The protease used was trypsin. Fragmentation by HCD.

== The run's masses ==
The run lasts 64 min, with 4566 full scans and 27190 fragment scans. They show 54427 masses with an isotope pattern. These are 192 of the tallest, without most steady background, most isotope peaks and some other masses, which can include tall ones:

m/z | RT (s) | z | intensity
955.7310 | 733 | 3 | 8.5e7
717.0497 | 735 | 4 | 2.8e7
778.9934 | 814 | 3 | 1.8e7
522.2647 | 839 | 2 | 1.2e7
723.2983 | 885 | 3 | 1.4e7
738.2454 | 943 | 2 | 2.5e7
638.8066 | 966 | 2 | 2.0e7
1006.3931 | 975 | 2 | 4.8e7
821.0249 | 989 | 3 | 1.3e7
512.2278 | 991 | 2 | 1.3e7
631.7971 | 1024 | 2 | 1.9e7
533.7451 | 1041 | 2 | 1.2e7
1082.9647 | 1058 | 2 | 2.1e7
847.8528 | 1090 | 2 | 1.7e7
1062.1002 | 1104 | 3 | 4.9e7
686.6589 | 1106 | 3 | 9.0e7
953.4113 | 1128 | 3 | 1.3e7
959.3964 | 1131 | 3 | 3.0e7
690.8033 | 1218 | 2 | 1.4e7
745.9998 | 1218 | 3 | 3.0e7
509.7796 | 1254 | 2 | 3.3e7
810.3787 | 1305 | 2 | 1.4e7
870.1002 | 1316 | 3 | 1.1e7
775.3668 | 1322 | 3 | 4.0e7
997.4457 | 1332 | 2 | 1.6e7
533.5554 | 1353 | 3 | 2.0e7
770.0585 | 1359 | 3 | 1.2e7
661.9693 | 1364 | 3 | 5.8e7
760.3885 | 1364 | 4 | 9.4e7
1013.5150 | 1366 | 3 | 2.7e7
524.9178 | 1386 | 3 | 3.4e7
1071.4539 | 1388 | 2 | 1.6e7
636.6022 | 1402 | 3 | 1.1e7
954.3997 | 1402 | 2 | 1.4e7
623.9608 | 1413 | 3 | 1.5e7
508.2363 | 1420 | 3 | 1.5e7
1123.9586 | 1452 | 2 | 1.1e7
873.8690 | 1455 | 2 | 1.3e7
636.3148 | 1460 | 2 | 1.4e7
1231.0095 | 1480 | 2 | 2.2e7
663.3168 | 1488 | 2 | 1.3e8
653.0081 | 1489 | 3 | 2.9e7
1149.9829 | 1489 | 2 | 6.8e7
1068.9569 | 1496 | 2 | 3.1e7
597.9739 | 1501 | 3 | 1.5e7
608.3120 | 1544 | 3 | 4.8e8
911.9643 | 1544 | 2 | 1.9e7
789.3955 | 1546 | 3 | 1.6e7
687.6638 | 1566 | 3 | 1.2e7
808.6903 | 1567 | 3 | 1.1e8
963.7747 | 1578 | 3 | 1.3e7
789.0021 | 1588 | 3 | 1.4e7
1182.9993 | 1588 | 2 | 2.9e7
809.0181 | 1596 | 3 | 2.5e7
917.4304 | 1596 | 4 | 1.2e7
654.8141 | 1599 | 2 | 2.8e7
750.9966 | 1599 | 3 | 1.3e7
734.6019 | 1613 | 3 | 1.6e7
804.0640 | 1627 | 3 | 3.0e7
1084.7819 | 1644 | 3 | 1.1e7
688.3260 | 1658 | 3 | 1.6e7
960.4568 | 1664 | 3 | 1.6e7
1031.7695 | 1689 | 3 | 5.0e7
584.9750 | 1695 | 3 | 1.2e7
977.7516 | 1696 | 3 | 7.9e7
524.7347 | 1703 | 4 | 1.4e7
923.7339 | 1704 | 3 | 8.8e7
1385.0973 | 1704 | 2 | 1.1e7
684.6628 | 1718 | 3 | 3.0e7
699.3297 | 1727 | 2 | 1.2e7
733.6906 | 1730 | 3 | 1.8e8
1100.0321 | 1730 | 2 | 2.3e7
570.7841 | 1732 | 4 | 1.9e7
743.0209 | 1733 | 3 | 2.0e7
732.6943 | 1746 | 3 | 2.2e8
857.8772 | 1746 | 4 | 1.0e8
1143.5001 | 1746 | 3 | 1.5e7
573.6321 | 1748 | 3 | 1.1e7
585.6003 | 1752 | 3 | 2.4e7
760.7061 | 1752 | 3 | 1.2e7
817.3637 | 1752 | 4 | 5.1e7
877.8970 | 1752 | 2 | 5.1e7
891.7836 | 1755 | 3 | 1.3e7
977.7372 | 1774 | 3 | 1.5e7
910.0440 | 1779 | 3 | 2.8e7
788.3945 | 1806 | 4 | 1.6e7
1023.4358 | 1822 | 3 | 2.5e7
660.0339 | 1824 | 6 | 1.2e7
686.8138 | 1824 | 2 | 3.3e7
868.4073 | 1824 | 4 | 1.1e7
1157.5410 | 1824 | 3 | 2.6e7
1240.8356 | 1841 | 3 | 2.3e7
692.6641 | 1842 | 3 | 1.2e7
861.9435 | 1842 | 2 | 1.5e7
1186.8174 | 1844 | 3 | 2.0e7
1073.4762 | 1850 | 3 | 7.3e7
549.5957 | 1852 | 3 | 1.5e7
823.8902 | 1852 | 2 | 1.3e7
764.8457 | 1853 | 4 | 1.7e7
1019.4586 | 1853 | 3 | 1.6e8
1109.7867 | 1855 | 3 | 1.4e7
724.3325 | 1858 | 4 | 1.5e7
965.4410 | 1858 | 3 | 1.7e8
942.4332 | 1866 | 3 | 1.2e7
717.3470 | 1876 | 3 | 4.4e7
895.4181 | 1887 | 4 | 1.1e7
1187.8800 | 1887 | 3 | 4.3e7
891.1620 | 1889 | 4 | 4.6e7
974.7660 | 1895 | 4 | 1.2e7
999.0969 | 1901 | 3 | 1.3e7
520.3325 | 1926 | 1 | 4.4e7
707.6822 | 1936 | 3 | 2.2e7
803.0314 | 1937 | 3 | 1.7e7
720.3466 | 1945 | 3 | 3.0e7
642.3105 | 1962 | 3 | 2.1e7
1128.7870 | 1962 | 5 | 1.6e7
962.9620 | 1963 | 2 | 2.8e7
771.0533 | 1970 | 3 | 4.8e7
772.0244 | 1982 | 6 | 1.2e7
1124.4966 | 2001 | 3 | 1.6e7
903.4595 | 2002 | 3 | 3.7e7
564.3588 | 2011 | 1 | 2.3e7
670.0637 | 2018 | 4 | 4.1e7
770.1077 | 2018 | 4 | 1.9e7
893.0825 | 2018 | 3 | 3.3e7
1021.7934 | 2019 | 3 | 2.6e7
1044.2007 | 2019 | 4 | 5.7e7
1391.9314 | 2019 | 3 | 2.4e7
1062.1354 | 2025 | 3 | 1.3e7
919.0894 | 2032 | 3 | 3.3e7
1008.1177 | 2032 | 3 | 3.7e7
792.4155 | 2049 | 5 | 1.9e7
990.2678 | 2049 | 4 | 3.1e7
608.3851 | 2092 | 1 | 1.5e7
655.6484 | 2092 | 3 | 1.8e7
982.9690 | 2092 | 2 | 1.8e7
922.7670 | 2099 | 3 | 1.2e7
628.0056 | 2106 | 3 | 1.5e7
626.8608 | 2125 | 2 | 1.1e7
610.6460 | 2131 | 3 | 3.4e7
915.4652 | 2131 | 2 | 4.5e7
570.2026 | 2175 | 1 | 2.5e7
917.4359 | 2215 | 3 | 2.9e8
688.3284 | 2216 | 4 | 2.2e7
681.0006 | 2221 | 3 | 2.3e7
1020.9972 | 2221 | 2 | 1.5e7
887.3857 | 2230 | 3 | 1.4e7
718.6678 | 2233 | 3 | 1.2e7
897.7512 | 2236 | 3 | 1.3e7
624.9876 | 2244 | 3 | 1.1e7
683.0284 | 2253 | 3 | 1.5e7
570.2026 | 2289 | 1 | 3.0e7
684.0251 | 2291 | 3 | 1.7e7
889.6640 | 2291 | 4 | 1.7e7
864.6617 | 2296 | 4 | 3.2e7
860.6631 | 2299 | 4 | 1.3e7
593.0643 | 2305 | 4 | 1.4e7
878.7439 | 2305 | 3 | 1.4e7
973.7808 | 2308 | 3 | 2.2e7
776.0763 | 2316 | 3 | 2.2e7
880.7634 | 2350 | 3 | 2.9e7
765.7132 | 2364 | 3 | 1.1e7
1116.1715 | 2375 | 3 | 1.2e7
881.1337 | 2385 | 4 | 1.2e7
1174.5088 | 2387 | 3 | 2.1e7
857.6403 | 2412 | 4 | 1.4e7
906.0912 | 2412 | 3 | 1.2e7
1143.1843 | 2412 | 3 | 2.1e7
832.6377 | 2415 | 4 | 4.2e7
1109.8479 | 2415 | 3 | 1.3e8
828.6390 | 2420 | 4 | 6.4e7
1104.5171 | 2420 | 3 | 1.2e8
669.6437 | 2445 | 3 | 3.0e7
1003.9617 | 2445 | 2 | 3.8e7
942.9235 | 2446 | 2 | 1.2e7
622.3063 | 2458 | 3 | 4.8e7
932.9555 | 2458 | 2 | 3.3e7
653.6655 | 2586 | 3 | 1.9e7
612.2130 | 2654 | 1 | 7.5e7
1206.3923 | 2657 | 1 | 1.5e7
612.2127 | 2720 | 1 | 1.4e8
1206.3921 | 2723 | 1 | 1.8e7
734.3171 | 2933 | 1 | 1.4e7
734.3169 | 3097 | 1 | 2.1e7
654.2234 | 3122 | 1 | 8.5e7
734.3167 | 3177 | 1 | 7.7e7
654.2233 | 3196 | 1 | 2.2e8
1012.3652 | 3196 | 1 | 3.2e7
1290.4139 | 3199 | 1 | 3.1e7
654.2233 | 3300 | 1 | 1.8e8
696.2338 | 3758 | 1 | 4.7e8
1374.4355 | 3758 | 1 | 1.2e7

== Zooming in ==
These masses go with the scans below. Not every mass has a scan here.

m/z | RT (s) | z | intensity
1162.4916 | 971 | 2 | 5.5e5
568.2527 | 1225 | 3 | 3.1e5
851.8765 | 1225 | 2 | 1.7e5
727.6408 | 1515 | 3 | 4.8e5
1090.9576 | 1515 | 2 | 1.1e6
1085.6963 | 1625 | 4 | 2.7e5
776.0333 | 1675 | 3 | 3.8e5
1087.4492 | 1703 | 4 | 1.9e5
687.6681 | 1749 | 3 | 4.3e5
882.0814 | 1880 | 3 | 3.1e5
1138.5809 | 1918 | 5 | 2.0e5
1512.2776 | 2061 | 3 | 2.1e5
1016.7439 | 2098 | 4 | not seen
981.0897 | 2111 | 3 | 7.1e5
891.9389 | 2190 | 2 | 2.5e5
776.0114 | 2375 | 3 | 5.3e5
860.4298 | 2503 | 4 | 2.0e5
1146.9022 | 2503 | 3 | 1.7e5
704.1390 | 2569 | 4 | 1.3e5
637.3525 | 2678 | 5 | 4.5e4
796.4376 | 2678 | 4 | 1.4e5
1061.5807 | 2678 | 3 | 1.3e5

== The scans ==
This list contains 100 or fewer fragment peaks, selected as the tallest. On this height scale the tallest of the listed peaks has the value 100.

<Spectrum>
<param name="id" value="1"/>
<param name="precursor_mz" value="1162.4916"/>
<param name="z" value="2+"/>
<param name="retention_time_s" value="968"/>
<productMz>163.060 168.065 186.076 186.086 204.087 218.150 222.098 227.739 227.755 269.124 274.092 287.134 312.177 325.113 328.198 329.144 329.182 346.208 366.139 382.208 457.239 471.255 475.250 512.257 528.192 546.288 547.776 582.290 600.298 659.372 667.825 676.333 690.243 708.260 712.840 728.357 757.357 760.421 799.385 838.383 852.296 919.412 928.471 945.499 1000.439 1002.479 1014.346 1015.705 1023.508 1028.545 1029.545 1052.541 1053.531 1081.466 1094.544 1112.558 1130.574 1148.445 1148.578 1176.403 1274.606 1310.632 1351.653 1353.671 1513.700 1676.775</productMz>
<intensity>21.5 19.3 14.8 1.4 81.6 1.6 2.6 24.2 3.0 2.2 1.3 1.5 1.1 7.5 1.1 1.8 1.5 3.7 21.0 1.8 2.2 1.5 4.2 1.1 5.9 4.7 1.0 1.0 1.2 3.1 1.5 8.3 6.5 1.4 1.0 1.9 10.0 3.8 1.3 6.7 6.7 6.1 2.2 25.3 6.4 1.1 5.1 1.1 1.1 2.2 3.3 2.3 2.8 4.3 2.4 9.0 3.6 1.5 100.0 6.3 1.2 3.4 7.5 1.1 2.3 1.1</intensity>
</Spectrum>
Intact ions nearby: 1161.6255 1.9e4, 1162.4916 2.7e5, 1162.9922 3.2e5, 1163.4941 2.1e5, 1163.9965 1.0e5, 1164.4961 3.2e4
Labelled peaks: y2 at 312.177; y6 at 757.357; y8 at 1000.439
Interpretation: TEEQNSNTEFGSQDSRDSHR (uncertain)

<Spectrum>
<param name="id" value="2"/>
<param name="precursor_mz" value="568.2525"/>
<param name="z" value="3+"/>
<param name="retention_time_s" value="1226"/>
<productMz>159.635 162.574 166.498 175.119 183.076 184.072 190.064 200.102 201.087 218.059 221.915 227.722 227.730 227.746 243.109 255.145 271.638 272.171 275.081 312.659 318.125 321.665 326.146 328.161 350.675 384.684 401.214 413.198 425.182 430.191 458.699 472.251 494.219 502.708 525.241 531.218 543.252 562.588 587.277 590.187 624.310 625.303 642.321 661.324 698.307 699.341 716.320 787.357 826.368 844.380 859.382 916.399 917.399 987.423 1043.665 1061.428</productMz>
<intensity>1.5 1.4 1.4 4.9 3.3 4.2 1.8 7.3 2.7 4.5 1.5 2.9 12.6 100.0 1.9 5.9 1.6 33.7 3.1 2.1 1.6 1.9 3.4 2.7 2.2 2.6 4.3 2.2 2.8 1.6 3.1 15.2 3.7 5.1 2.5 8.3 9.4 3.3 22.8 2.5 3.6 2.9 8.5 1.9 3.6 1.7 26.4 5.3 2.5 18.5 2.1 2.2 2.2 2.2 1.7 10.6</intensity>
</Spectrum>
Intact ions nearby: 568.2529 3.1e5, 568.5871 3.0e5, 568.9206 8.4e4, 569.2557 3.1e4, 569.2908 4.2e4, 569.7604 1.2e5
Labelled peaks: y1 at 175.119; b2-NH3 at 183.076; int. GC(cam)-CO at 190.064; b2 at 200.102; int. AE at 201.087; int. GC(cam) at 218.059; int. QN at 243.109; y2-NH3 at 255.145; y2 at 272.171; int. GC(cam)G at 275.081; b3 at 328.161; y3 at 401.214; b4-NH3 at 425.182; y4 at 472.251; y9++ at 502.708; b5-H2O at 525.241; y10++ at 531.218; b5 at 543.252; y5 at 587.277; b6-H2O at 624.310; b6 at 642.321; y6-H2O at 698.307; b7 at 699.341; y6 at 716.320; y7 at 787.357; y8-H2O at 826.368; y8 at 844.380; b9 at 916.399; b9 isotope at 917.399; b10 at 987.423; y10 at 1061.428
Interpretation: AQQNTVGC(cam)GAEDAEPR (secure)

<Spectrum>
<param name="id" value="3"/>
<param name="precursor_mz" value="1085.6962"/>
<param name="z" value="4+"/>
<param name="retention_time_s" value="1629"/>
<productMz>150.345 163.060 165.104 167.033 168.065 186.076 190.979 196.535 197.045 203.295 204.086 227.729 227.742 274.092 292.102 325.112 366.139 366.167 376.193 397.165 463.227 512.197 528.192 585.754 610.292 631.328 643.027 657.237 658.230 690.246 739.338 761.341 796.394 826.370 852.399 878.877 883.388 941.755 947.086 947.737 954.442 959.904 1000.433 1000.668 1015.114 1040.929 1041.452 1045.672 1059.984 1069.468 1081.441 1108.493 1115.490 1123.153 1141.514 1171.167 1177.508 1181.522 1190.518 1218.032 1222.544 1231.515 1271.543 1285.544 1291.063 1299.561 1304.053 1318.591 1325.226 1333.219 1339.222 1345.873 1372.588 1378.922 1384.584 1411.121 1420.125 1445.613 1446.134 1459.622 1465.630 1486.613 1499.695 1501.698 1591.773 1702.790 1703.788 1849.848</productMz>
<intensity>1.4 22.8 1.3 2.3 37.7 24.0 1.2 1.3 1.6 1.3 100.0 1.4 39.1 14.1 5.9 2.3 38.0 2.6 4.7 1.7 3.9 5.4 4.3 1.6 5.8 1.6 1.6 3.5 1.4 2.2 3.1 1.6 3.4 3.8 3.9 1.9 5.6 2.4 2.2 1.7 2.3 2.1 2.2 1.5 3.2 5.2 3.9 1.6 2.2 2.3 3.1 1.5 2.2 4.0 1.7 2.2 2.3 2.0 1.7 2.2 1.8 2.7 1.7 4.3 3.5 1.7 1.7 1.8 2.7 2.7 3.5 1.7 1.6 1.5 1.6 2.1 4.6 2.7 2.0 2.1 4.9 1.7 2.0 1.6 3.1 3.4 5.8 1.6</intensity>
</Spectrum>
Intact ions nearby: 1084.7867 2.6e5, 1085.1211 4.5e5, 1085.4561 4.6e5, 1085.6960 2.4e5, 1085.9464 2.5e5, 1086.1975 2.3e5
Labelled peaks: HexNAc-2H2O oxonium at 168.065; HexNAc-H2O oxonium at 186.076; HexNAc oxonium at 204.086; HexHexNAc oxonium at 366.139; y4 at 376.193; b3 at 397.165; y5 at 463.227; Hex2HexNAc oxonium at 528.192; y12++ at 585.754; y6 at 610.292; y7 at 739.338; Y2++++ at 761.341; y8 at 826.370; y9 at 883.388; Y1+++ at 947.086; y11 at 1041.452; b24-H2O++ at 1222.544; y13 at 1299.561; Y0++ at 1318.591; Y1++ at 1420.125
Interpretation: MHQAFHVNATVTEEGTGSEFSGSGR with an N-glycan of about 1703 Da, composition not settled, taking the precursor as the M+1 isotope peak (probable)

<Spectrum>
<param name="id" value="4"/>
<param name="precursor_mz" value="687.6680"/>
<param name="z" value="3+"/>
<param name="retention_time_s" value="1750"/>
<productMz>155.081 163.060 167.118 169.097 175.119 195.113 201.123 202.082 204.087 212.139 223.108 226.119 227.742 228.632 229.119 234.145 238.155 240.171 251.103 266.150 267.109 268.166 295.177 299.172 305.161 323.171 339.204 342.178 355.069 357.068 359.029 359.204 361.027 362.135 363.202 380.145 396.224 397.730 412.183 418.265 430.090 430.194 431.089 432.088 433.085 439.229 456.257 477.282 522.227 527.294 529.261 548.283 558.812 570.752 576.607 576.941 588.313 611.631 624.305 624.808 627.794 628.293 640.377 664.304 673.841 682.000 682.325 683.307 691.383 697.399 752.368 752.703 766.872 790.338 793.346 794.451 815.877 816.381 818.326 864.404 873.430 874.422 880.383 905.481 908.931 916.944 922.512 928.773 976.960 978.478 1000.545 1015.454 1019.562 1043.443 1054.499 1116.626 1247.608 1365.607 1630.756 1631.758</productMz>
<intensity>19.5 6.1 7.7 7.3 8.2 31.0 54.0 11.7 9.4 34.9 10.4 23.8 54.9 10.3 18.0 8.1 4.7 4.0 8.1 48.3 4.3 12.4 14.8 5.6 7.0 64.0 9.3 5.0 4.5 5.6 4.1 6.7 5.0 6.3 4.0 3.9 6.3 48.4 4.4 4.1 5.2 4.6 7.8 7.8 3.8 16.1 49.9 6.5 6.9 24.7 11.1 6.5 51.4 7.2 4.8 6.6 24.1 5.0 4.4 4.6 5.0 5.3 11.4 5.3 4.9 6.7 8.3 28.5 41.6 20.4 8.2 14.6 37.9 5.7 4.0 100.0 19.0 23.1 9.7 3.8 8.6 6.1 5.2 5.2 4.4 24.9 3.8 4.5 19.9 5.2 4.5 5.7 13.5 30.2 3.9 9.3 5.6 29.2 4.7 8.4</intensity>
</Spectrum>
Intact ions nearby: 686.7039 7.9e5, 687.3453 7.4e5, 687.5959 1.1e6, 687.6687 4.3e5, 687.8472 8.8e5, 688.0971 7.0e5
Labelled peaks: a2 at 201.123; b2 at 229.119; y2 at 234.145; b4-H2O at 412.183; y4 at 418.265; b4 at 430.194; b5 at 529.261; y18+++ at 611.631; y12++ at 624.305; y12++ isotope at 624.808; y13++ at 673.841; precursor-NH3+++ at 682.000; y15++ at 766.872; y17++ at 873.430; y18++ at 916.944; y10 at 1000.545; b10-H2O at 1043.443; y12 at 1247.608
Interpretation: DISNVGEVSC(cam)GSSHTIALSK (probable)
Another precursor seems to contribute: YSEATEHPGAPPQPPAPPQPGLAPPSR, charge 4, m/z 687.35; its peaks: y1 at 175.119; b2 at 251.103; y3 at 359.204; b3 at 380.145; y4 at 456.257; y5 at 527.294; y6 at 640.377; y7 at 697.399; y8 at 794.451; y9 at 922.512; y10 at 1019.562; b13 at 1365.607; b16 at 1630.756

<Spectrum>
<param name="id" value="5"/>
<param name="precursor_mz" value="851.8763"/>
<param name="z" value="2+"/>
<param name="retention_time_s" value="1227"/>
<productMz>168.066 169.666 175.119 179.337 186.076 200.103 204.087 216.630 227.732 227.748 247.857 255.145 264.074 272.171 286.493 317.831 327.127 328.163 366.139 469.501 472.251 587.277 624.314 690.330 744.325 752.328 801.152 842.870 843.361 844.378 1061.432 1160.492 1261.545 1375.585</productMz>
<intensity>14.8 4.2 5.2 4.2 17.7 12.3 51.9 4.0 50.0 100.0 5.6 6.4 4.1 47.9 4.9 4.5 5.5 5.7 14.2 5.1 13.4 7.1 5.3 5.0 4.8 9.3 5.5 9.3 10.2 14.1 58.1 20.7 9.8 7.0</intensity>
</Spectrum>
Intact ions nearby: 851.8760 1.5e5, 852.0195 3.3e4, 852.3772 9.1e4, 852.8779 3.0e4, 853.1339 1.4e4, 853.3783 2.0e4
The same neutral mass as scan 2, at another charge and at about the same time. Shared peaks include that scan's b2, b3, y1, y2, y4, y5, y8 and y10.
Labelled peaks: y1 at 175.119; b2 at 200.103; y2-NH3 at 255.145; y2 at 272.171; b3 at 328.163; y4 at 472.251; y5 at 587.277; b6-H2O at 624.314; y14++ at 752.328; precursor-H2O++ at 842.870; precursor-NH3++ at 843.361; y8 at 844.378; y10 at 1061.432; y11 at 1160.492; y12 at 1261.545; y13 at 1375.585
Interpretation: AQQNTVGC(cam)GAEDAEPR (secure)

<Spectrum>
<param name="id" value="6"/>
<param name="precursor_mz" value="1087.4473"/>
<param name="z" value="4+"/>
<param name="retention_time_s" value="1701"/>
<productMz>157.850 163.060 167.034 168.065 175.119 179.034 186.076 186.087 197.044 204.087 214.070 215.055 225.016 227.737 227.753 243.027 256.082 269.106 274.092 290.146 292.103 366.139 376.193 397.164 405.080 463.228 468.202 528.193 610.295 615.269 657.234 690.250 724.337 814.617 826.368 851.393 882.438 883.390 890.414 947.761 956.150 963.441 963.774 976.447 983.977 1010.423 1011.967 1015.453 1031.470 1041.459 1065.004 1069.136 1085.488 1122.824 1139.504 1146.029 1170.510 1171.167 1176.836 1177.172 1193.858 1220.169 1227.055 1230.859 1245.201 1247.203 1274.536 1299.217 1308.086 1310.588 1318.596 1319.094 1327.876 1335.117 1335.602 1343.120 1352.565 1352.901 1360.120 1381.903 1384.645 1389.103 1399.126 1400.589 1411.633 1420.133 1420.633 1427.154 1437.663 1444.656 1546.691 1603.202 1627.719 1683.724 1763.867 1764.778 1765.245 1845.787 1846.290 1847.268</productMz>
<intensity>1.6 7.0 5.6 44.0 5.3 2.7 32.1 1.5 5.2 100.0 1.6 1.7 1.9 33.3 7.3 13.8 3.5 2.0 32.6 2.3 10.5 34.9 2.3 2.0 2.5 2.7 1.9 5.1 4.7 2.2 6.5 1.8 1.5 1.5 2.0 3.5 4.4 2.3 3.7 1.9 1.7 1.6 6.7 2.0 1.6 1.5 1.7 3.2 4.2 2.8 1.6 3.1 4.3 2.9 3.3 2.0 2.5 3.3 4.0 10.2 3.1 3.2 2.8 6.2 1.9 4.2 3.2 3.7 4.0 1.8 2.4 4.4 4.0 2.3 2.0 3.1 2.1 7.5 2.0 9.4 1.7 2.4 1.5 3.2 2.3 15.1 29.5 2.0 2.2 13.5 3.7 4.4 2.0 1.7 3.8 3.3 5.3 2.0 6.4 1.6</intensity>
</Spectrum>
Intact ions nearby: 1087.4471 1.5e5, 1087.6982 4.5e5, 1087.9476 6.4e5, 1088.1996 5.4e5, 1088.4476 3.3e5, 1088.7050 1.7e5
Labelled peaks: HexNAc-2H2O oxonium at 168.065; y1 at 175.119; HexNAc-H2O oxonium at 186.076; int. NA at 186.087; HexNAc oxonium at 204.087; b2 at 269.106; NeuAc-H2O oxonium at 274.092; NeuAc oxonium at 292.103; HexHexNAc oxonium at 366.139; y4 at 376.193; b3 at 397.164; y5 at 463.228; b4 at 468.202; Hex2HexNAc oxonium at 528.193; y6 at 610.295; b5 at 615.269; HexHexNAcNeuAc oxonium at 657.234; y8 at 826.368; b7 at 851.393; y9 at 883.390; y11 at 1041.459; Y4+++ at 1122.824; y12 at 1170.510; Y5+++ at 1176.836; Y5+++ isotope at 1177.172; Y0++ at 1318.596; Y0++ isotope at 1319.094; y14 at 1400.589; Y1++ at 1420.133; Y1++ isotope at 1420.633; Y4++ at 1683.724
Interpretation: MHQAFHVN(HexNAc3Hex5NeuAc1)ATVTEEGTGSEFSGSGR (probable)

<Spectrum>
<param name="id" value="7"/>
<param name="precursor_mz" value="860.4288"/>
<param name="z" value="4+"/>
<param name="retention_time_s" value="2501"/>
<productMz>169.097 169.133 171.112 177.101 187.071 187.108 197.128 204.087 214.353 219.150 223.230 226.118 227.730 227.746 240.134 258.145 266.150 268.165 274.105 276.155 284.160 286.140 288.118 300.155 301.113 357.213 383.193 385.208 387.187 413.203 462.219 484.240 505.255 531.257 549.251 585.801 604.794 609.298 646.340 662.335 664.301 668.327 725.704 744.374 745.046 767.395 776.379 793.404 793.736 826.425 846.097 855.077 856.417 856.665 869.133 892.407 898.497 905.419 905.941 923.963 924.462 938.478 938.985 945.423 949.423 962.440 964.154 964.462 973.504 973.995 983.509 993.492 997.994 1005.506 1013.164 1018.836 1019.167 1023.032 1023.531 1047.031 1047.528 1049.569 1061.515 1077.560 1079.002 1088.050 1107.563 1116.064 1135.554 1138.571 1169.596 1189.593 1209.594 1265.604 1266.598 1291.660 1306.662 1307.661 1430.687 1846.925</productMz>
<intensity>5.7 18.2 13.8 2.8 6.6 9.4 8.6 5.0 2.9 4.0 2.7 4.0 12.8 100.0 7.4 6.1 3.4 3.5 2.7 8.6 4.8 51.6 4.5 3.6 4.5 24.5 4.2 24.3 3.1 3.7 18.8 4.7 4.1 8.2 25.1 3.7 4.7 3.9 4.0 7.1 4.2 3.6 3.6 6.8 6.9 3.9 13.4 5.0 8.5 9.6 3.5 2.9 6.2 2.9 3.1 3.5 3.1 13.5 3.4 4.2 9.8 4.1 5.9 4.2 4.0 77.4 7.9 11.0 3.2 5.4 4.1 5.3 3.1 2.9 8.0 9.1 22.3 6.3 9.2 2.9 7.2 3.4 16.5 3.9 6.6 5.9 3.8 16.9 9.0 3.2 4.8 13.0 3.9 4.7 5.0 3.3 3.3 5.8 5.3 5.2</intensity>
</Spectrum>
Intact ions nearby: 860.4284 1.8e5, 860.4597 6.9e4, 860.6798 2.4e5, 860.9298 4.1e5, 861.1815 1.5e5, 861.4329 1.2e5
Labelled peaks: int. PA at 169.097; int. VP-CO at 169.133; b2 at 171.112; int. AD at 187.071; int. VS at 187.108; int. VP at 197.128; a3 at 258.145; int. PVS-H2O at 266.150; int. PAV at 268.165; int. SGE at 274.105; y2 at 276.155; int. PVS at 284.160; b3 at 286.140; int. SEA at 288.118; int. AVE at 300.155; int. GEN at 301.113; a4 at 357.213; int. ADVP at 383.193; b4 at 385.208; y3-H2O at 387.187; int. PVSE at 413.203; y4 at 462.219; int. PVSEA at 484.240; y10++ at 531.257; y5 at 549.251; y11++ at 604.794; y6 at 662.335; y7 at 776.379; y8 at 905.419; y9-NH3 at 945.423; y9 at 962.440; b20++ at 973.504; y30+++ at 1018.836; y30+++ isotope at 1019.167; b21++ at 1023.032; b21++ isotope at 1023.531; y10 at 1061.515; y21++ at 1079.002; b23++ at 1116.064; y22++ at 1135.554; b12 at 1169.596; b24++ at 1189.593; y12 at 1265.604; y12 isotope at 1266.598
Interpretation: VADVPVSEATTVLGDVHSPAVEGFVGENISGEEK (secure)

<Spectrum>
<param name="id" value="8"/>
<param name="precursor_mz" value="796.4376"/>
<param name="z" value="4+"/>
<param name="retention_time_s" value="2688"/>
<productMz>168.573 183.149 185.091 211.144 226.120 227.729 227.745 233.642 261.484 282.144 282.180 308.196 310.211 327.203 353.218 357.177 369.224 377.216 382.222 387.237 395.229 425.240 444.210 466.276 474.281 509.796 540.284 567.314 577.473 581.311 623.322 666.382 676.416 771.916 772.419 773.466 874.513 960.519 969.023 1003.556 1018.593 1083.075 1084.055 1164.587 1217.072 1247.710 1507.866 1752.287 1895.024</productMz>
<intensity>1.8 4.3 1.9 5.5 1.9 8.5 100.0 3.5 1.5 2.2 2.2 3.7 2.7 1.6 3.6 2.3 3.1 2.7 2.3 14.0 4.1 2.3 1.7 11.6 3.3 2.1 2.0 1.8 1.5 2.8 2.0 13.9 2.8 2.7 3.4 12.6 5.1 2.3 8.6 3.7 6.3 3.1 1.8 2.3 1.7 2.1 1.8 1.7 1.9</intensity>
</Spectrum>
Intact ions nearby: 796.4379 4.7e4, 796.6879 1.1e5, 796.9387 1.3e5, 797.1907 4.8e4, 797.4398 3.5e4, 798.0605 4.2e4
Labelled peaks: y4++ at 233.642; int. PPS at 282.144; int. PIA at 282.180; int. PPL at 308.196; int. PLV at 310.211; int. PIAA at 353.218; b3 at 357.177; y3 at 369.224; y7++ at 387.237; int. PPSI at 395.229; int. DPLV at 425.240; int. SNLE at 444.210; y4 at 466.276; b5 at 567.314; int. PIAAPM at 581.311; int. PMPPSI at 623.322; b6 at 666.382; y6 at 676.416; y14++ at 771.916; y14++ isotope at 772.419; y7 at 773.466; y8 at 874.513; y18-NH3++ at 960.519; y18++ at 969.023; y9 at 1003.556; b10 at 1018.593; y20++ at 1083.075
Interpretation: LQDPLVPIAAPMPPSIPQSNLETPPLPPPR (probable)

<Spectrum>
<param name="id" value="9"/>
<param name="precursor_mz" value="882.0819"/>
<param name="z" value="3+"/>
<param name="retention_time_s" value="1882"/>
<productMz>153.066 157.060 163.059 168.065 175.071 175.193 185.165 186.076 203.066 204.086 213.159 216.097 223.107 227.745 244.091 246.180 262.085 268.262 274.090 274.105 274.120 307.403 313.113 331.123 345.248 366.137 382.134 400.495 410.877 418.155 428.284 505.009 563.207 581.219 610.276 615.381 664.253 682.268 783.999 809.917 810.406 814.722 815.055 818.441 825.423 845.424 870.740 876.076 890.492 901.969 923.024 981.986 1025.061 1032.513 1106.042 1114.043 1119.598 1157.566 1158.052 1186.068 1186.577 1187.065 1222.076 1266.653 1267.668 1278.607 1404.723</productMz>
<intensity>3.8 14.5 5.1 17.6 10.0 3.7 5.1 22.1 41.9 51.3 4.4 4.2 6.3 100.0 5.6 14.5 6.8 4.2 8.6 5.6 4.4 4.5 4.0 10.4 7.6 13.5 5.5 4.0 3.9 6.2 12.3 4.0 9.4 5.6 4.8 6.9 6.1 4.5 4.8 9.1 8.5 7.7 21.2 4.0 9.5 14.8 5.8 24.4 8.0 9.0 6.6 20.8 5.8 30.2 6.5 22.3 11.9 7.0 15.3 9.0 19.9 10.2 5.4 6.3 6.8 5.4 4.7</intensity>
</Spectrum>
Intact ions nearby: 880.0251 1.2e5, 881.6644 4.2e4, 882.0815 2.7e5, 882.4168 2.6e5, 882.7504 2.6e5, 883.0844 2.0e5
Labelled peaks: a2 at 175.071; b2 at 203.066; int. AGS at 216.097; int. DAG at 244.091; y2 at 246.180; b3 at 274.105; b4-H2O at 313.113; b4 at 331.123; y3 at 345.248; b5 at 418.155; b6-H2O at 563.207; b6 at 581.219; y6 at 615.381; b7-H2O at 664.253; b7 at 682.268; y16++ at 809.917; y24+++ at 814.722; y24+++ isotope at 815.055; y17++ at 845.424; precursor-H2O+++ at 876.076; y9 at 890.492; y18++ at 901.969; y19++ at 981.986; y20++ at 1032.513; y21++ at 1114.043; y12 at 1119.598; y22++ at 1157.566; y23++ at 1186.068; y23++ isotope at 1186.577; y13 at 1266.653
Interpretation: SDAGSYTC(cam)IATNHFGTASSTGNVVVK (secure)

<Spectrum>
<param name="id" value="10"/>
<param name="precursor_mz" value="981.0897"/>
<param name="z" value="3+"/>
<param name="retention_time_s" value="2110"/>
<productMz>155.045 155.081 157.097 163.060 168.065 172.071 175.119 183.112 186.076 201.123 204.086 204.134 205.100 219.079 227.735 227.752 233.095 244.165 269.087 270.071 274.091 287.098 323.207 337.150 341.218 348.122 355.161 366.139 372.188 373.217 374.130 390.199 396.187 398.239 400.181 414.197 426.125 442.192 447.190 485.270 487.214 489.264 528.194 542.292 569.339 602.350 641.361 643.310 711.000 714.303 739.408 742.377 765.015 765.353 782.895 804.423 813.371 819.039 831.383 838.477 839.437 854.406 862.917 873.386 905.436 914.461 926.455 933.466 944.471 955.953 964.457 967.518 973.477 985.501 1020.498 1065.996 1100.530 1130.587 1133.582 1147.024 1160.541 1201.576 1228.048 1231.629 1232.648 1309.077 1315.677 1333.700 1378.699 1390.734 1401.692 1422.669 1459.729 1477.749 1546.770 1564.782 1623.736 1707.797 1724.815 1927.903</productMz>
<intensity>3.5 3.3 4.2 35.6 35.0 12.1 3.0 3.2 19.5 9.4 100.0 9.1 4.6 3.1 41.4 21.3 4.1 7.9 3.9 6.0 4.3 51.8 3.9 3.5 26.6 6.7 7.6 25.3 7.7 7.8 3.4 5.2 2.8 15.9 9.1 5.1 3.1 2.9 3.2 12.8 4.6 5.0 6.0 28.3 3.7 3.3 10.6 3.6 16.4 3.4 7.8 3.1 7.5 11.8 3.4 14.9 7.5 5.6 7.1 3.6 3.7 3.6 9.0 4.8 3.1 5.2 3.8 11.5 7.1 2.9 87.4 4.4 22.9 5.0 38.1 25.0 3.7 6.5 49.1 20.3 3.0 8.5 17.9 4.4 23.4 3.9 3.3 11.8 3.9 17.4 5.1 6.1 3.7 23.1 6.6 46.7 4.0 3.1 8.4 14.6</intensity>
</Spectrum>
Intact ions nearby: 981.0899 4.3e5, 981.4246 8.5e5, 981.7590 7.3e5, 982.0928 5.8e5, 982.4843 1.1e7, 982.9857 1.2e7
Labelled peaks: HexNAc-2H2O oxonium at 168.065; HexNAc-H2O oxonium at 186.076; HexNAc oxonium at 204.086; y2 at 204.134; a2 at 205.100; b2 at 233.095; HexHexNAc oxonium at 366.139; y4-H2O at 372.188; y4 at 390.199; y5 at 489.264; Hex2HexNAc oxonium at 528.194; y6 at 602.350; Y1+++ at 643.310; Y2+++ at 711.000; y7 at 739.408; Y3+++ at 765.015; Y3+++ isotope at 765.353; Y4+++ at 819.039; y8 at 838.477; Y0++ at 862.917; Y1++ at 964.457; y9 at 967.518; Y2++ at 1065.996; y10 at 1130.587; Y3++ at 1147.024; Y4++ at 1228.048; y11 at 1231.629; Y5++ at 1309.077; y12 at 1378.699; Y0 at 1724.815; Y1 at 1927.903
Interpretation: TMN(HexNAc2Hex5)FTYEVHLVADGK (probable)

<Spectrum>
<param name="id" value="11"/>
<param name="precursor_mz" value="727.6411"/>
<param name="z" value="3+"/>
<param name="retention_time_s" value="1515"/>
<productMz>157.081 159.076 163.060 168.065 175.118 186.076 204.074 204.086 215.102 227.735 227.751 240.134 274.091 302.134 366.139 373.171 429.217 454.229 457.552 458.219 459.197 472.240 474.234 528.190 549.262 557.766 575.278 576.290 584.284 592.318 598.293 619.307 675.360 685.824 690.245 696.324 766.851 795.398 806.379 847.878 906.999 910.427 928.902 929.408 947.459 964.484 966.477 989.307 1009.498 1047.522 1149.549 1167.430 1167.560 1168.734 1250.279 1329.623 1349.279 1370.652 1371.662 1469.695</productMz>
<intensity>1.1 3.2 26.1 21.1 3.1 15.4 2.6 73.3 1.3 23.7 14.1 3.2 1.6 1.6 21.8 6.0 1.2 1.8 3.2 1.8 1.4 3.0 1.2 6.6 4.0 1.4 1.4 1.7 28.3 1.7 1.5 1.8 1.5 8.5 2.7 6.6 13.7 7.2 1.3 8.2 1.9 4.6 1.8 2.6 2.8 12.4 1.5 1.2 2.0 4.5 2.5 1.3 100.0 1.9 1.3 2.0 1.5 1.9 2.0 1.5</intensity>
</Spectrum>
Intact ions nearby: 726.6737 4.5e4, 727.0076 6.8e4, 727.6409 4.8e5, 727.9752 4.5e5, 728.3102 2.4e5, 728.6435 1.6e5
Labelled peaks: b2 at 159.076; HexNAc-2H2O oxonium at 168.065; y1 at 175.118; HexNAc-H2O oxonium at 186.076; HexNAc oxonium at 204.086; int. VD at 215.102; b3-H2O at 240.134; int. SVD at 302.134; HexHexNAc oxonium at 366.139; b4 at 373.171; b5-H2O at 454.229; Y2+++ at 457.552; b5 at 472.240; Hex2HexNAc oxonium at 528.190; Y1++ at 584.284; y5 at 592.318; b6 at 619.307; Y2++ at 685.824; Y3++ at 766.851; Y4++ at 847.878; Y5++ at 928.902; Y5++ isotope at 929.408; Y0 at 964.484; Y1 at 1167.560; Y2 at 1370.652; Y2 isotope at 1371.662
Interpretation: ASVDVFGN(HexNAc2Hex5)R (probable)

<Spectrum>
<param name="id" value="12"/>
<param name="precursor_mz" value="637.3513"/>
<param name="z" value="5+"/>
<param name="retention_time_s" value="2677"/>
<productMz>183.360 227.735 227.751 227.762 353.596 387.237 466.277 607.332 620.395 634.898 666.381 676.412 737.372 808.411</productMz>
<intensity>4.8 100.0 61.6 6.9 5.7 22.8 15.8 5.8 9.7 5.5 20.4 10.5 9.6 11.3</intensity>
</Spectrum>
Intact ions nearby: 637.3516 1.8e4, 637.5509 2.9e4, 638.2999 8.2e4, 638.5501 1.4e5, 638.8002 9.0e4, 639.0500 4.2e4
Same neutral mass as scan 8, at another charge and at about the same time. Shared peaks include that scan's b6, y4, y6 and y7++.
Labelled peaks: y7++ at 387.237; y4 at 466.277; y11-NH3++ at 607.332; b6 at 666.381; y6 at 676.412
Interpretation: LQDPLVPIAAPMPPSIPQSNLETPPLPPPR (uncertain)

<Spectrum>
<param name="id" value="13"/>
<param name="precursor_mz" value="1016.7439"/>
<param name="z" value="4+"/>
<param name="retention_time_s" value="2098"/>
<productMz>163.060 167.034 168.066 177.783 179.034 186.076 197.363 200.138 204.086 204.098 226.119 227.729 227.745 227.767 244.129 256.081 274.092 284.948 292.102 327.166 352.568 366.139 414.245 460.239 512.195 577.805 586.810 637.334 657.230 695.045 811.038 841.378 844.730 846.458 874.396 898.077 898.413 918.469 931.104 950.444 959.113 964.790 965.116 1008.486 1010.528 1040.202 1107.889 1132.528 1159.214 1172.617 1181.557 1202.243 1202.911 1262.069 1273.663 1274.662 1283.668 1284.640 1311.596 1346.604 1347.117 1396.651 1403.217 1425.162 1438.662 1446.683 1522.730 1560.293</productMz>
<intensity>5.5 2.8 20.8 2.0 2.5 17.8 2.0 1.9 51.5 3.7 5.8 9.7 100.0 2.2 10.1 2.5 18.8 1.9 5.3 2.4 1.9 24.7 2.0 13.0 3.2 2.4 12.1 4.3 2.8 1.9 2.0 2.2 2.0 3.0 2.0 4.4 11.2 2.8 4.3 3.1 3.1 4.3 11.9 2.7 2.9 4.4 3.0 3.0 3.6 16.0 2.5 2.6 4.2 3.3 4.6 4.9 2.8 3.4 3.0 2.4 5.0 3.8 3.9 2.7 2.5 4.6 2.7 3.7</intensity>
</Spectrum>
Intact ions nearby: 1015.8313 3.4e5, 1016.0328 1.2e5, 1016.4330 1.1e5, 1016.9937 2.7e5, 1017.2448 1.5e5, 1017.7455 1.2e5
Labelled peaks: y2-H2O at 244.129; y4 at 460.239; y11-H2O++ at 577.805; y11++ at 586.810; y12++ at 637.334; b24+++ at 841.378; y8 at 846.458; b25+++ at 874.396; b26+++ at 898.077; b26+++ isotope at 898.413; b27+++ at 931.104; b28+++ at 964.790; b28+++ isotope at 965.116; y11 at 1172.617; b23++ at 1181.557; b35+++ at 1202.243; y12 at 1273.663; y12 isotope at 1274.662; b26++ at 1346.604; b26++ isotope at 1347.117; b28++ at 1446.683
Interpretation: NSGSSQDNSVHTSEIPAIHSDVVC(cam)VAVTPQTTTALPTDK (uncertain)

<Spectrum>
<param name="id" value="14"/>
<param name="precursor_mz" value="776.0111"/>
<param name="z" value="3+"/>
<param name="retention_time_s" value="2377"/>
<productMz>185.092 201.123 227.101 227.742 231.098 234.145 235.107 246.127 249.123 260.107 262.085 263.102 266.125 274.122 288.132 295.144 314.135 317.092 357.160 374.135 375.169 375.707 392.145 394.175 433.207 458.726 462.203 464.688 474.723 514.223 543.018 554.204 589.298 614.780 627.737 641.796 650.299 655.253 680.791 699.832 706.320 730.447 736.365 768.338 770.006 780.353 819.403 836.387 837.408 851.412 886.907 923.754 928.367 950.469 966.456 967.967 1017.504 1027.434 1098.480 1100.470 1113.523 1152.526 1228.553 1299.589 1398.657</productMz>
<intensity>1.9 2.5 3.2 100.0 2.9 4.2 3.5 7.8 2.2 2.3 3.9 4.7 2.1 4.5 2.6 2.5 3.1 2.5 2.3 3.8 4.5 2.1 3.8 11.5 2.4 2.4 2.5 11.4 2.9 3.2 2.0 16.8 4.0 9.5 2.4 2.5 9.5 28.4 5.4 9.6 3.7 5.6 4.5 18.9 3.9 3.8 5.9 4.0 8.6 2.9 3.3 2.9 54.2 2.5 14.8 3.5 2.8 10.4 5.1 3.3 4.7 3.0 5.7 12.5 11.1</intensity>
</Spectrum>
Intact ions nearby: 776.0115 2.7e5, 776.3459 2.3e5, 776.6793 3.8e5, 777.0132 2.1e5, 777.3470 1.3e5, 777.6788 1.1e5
Labelled peaks: int. PE at 227.101; int. TE at 231.098; y2 at 234.145; int. SF at 235.107; int. C(cam)L-CO at 246.127; int. FT at 249.123; int. VC(cam) at 260.107; int. TC(cam) at 262.085; int. FD at 263.102; int. C(cam)L at 274.122; int. FF at 295.144; int. PES at 314.135; int. C(cam)LT-H2O at 357.160; int. EFD-H2O at 374.135; int. C(cam)LT at 375.169; int. EFD at 392.145; y3 at 394.175; int. FDAV at 433.207; y7++ at 464.688; b8-H2O++ at 474.723; y8++ at 514.223; y4 at 554.204; b5 at 589.298; b10++ at 614.780; b11++ at 650.299; y5 at 655.253; y11++ at 680.791; b12++ at 699.832; b6 at 736.365; y6 at 768.338; precursor-H2O+++ at 770.006; b7-H2O at 819.403; b14++ at 836.387; b7 at 837.408; b15++ at 886.907; y7 at 928.367; b8 at 966.456; y8 at 1027.434; y9 at 1098.480; b9 at 1113.523; b10 at 1228.553; b11 at 1299.589; b12 at 1398.657
Interpretation: KPESFFTEFDAVC(cam)LTC(cam)C(cam)SK (secure)

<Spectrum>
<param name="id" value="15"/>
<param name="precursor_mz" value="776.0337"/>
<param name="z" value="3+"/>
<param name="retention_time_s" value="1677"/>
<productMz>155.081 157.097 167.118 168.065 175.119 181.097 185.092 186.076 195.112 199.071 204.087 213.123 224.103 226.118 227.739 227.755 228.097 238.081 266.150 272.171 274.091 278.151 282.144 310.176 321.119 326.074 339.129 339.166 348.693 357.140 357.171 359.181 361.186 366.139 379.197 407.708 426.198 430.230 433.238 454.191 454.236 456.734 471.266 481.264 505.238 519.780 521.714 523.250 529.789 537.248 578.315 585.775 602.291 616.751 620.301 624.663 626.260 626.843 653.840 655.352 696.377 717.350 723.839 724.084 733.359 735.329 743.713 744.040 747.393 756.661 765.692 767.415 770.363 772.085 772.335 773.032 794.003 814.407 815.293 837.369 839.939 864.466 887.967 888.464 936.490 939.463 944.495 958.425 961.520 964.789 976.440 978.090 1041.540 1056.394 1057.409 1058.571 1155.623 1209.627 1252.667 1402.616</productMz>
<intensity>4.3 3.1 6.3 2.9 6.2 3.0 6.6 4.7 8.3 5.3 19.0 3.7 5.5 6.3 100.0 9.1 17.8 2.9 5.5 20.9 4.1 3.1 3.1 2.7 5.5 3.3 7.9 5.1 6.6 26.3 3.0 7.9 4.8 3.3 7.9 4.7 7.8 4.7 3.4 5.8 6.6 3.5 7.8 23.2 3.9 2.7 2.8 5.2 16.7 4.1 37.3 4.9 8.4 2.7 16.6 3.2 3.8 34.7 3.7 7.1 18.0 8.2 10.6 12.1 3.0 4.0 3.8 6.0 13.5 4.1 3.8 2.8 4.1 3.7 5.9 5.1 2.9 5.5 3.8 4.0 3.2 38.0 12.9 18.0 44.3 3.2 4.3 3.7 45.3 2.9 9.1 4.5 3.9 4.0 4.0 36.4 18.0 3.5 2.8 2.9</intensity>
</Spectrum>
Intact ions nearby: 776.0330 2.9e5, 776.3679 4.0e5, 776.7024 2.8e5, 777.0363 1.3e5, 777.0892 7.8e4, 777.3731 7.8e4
Labelled peaks: none made
Interpretation: unidentified

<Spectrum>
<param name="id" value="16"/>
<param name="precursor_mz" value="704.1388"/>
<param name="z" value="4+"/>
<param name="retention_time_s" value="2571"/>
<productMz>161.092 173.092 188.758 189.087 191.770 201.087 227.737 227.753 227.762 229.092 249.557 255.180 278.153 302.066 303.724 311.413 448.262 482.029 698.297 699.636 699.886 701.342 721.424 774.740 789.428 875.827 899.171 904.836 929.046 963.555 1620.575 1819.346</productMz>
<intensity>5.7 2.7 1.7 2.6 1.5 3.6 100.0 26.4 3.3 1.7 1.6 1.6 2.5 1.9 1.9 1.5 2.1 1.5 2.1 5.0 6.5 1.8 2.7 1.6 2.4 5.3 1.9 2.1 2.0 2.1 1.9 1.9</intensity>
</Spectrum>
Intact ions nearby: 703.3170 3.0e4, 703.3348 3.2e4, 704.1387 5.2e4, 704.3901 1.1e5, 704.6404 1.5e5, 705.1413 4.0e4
Labelled peaks: a2 at 161.092; b2 at 189.087; y2 at 278.153; y4 at 448.262; precursor-H2O++++ at 699.636; precursor-NH3++++ at 699.886; y7 at 789.428; y23+++ at 875.827; y24+++ at 904.836
Interpretation: TSGNQDEILVIRKGWLTINNIGIMK (uncertain)

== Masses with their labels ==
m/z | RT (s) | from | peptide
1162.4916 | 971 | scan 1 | TEEQNSNTEFGSQDSRDSHR (uncertain)
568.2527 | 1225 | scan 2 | AQQNTVGC(cam)GAEDAEPR
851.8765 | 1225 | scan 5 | AQQNTVGC(cam)GAEDAEPR
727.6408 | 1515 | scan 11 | ASVDVFGN(HexNAc2Hex5)R
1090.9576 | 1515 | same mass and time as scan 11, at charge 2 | ASVDVFGN(HexNAc2Hex5)R
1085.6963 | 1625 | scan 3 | MHQAFHVNATVTEEGTGSEFSGSGR, glycosylated (about 1703 Da of glycan, composition uncertain), taking the precursor as the M+1 isotope peak
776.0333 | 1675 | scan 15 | unknown
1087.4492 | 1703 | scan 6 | MHQAFHVN(HexNAc3Hex5NeuAc1)ATVTEEGTGSEFSGSGR
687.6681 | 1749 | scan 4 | DISNVGEVSC(cam)GSSHTIALSK
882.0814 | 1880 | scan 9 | SDAGSYTC(cam)IATNHFGTASSTGNVVVK
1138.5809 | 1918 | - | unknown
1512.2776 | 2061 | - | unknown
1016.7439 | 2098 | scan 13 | NSGSSQDNSVHTSEIPAIHSDVVC(cam)VAVTPQTTTALPTDK (uncertain)
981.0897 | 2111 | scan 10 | TMN(HexNAc2Hex5)FTYEVHLVADGK
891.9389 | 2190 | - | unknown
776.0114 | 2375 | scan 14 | KPESFFTEFDAVC(cam)LTC(cam)C(cam)SK
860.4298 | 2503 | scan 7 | VADVPVSEATTVLGDVHSPAVEGFVGENISGEEK
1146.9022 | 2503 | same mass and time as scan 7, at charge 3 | VADVPVSEATTVLGDVHSPAVEGFVGENISGEEK
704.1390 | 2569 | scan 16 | TSGNQDEILVIRKGWLTINNIGIMK (uncertain)
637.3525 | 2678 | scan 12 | LQDPLVPIAAPMPPSIPQSNLETPPLPPPR (uncertain)
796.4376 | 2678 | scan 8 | LQDPLVPIAAPMPPSIPQSNLETPPLPPPR
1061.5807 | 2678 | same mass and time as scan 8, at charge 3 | LQDPLVPIAAPMPPSIPQSNLETPPLPPPR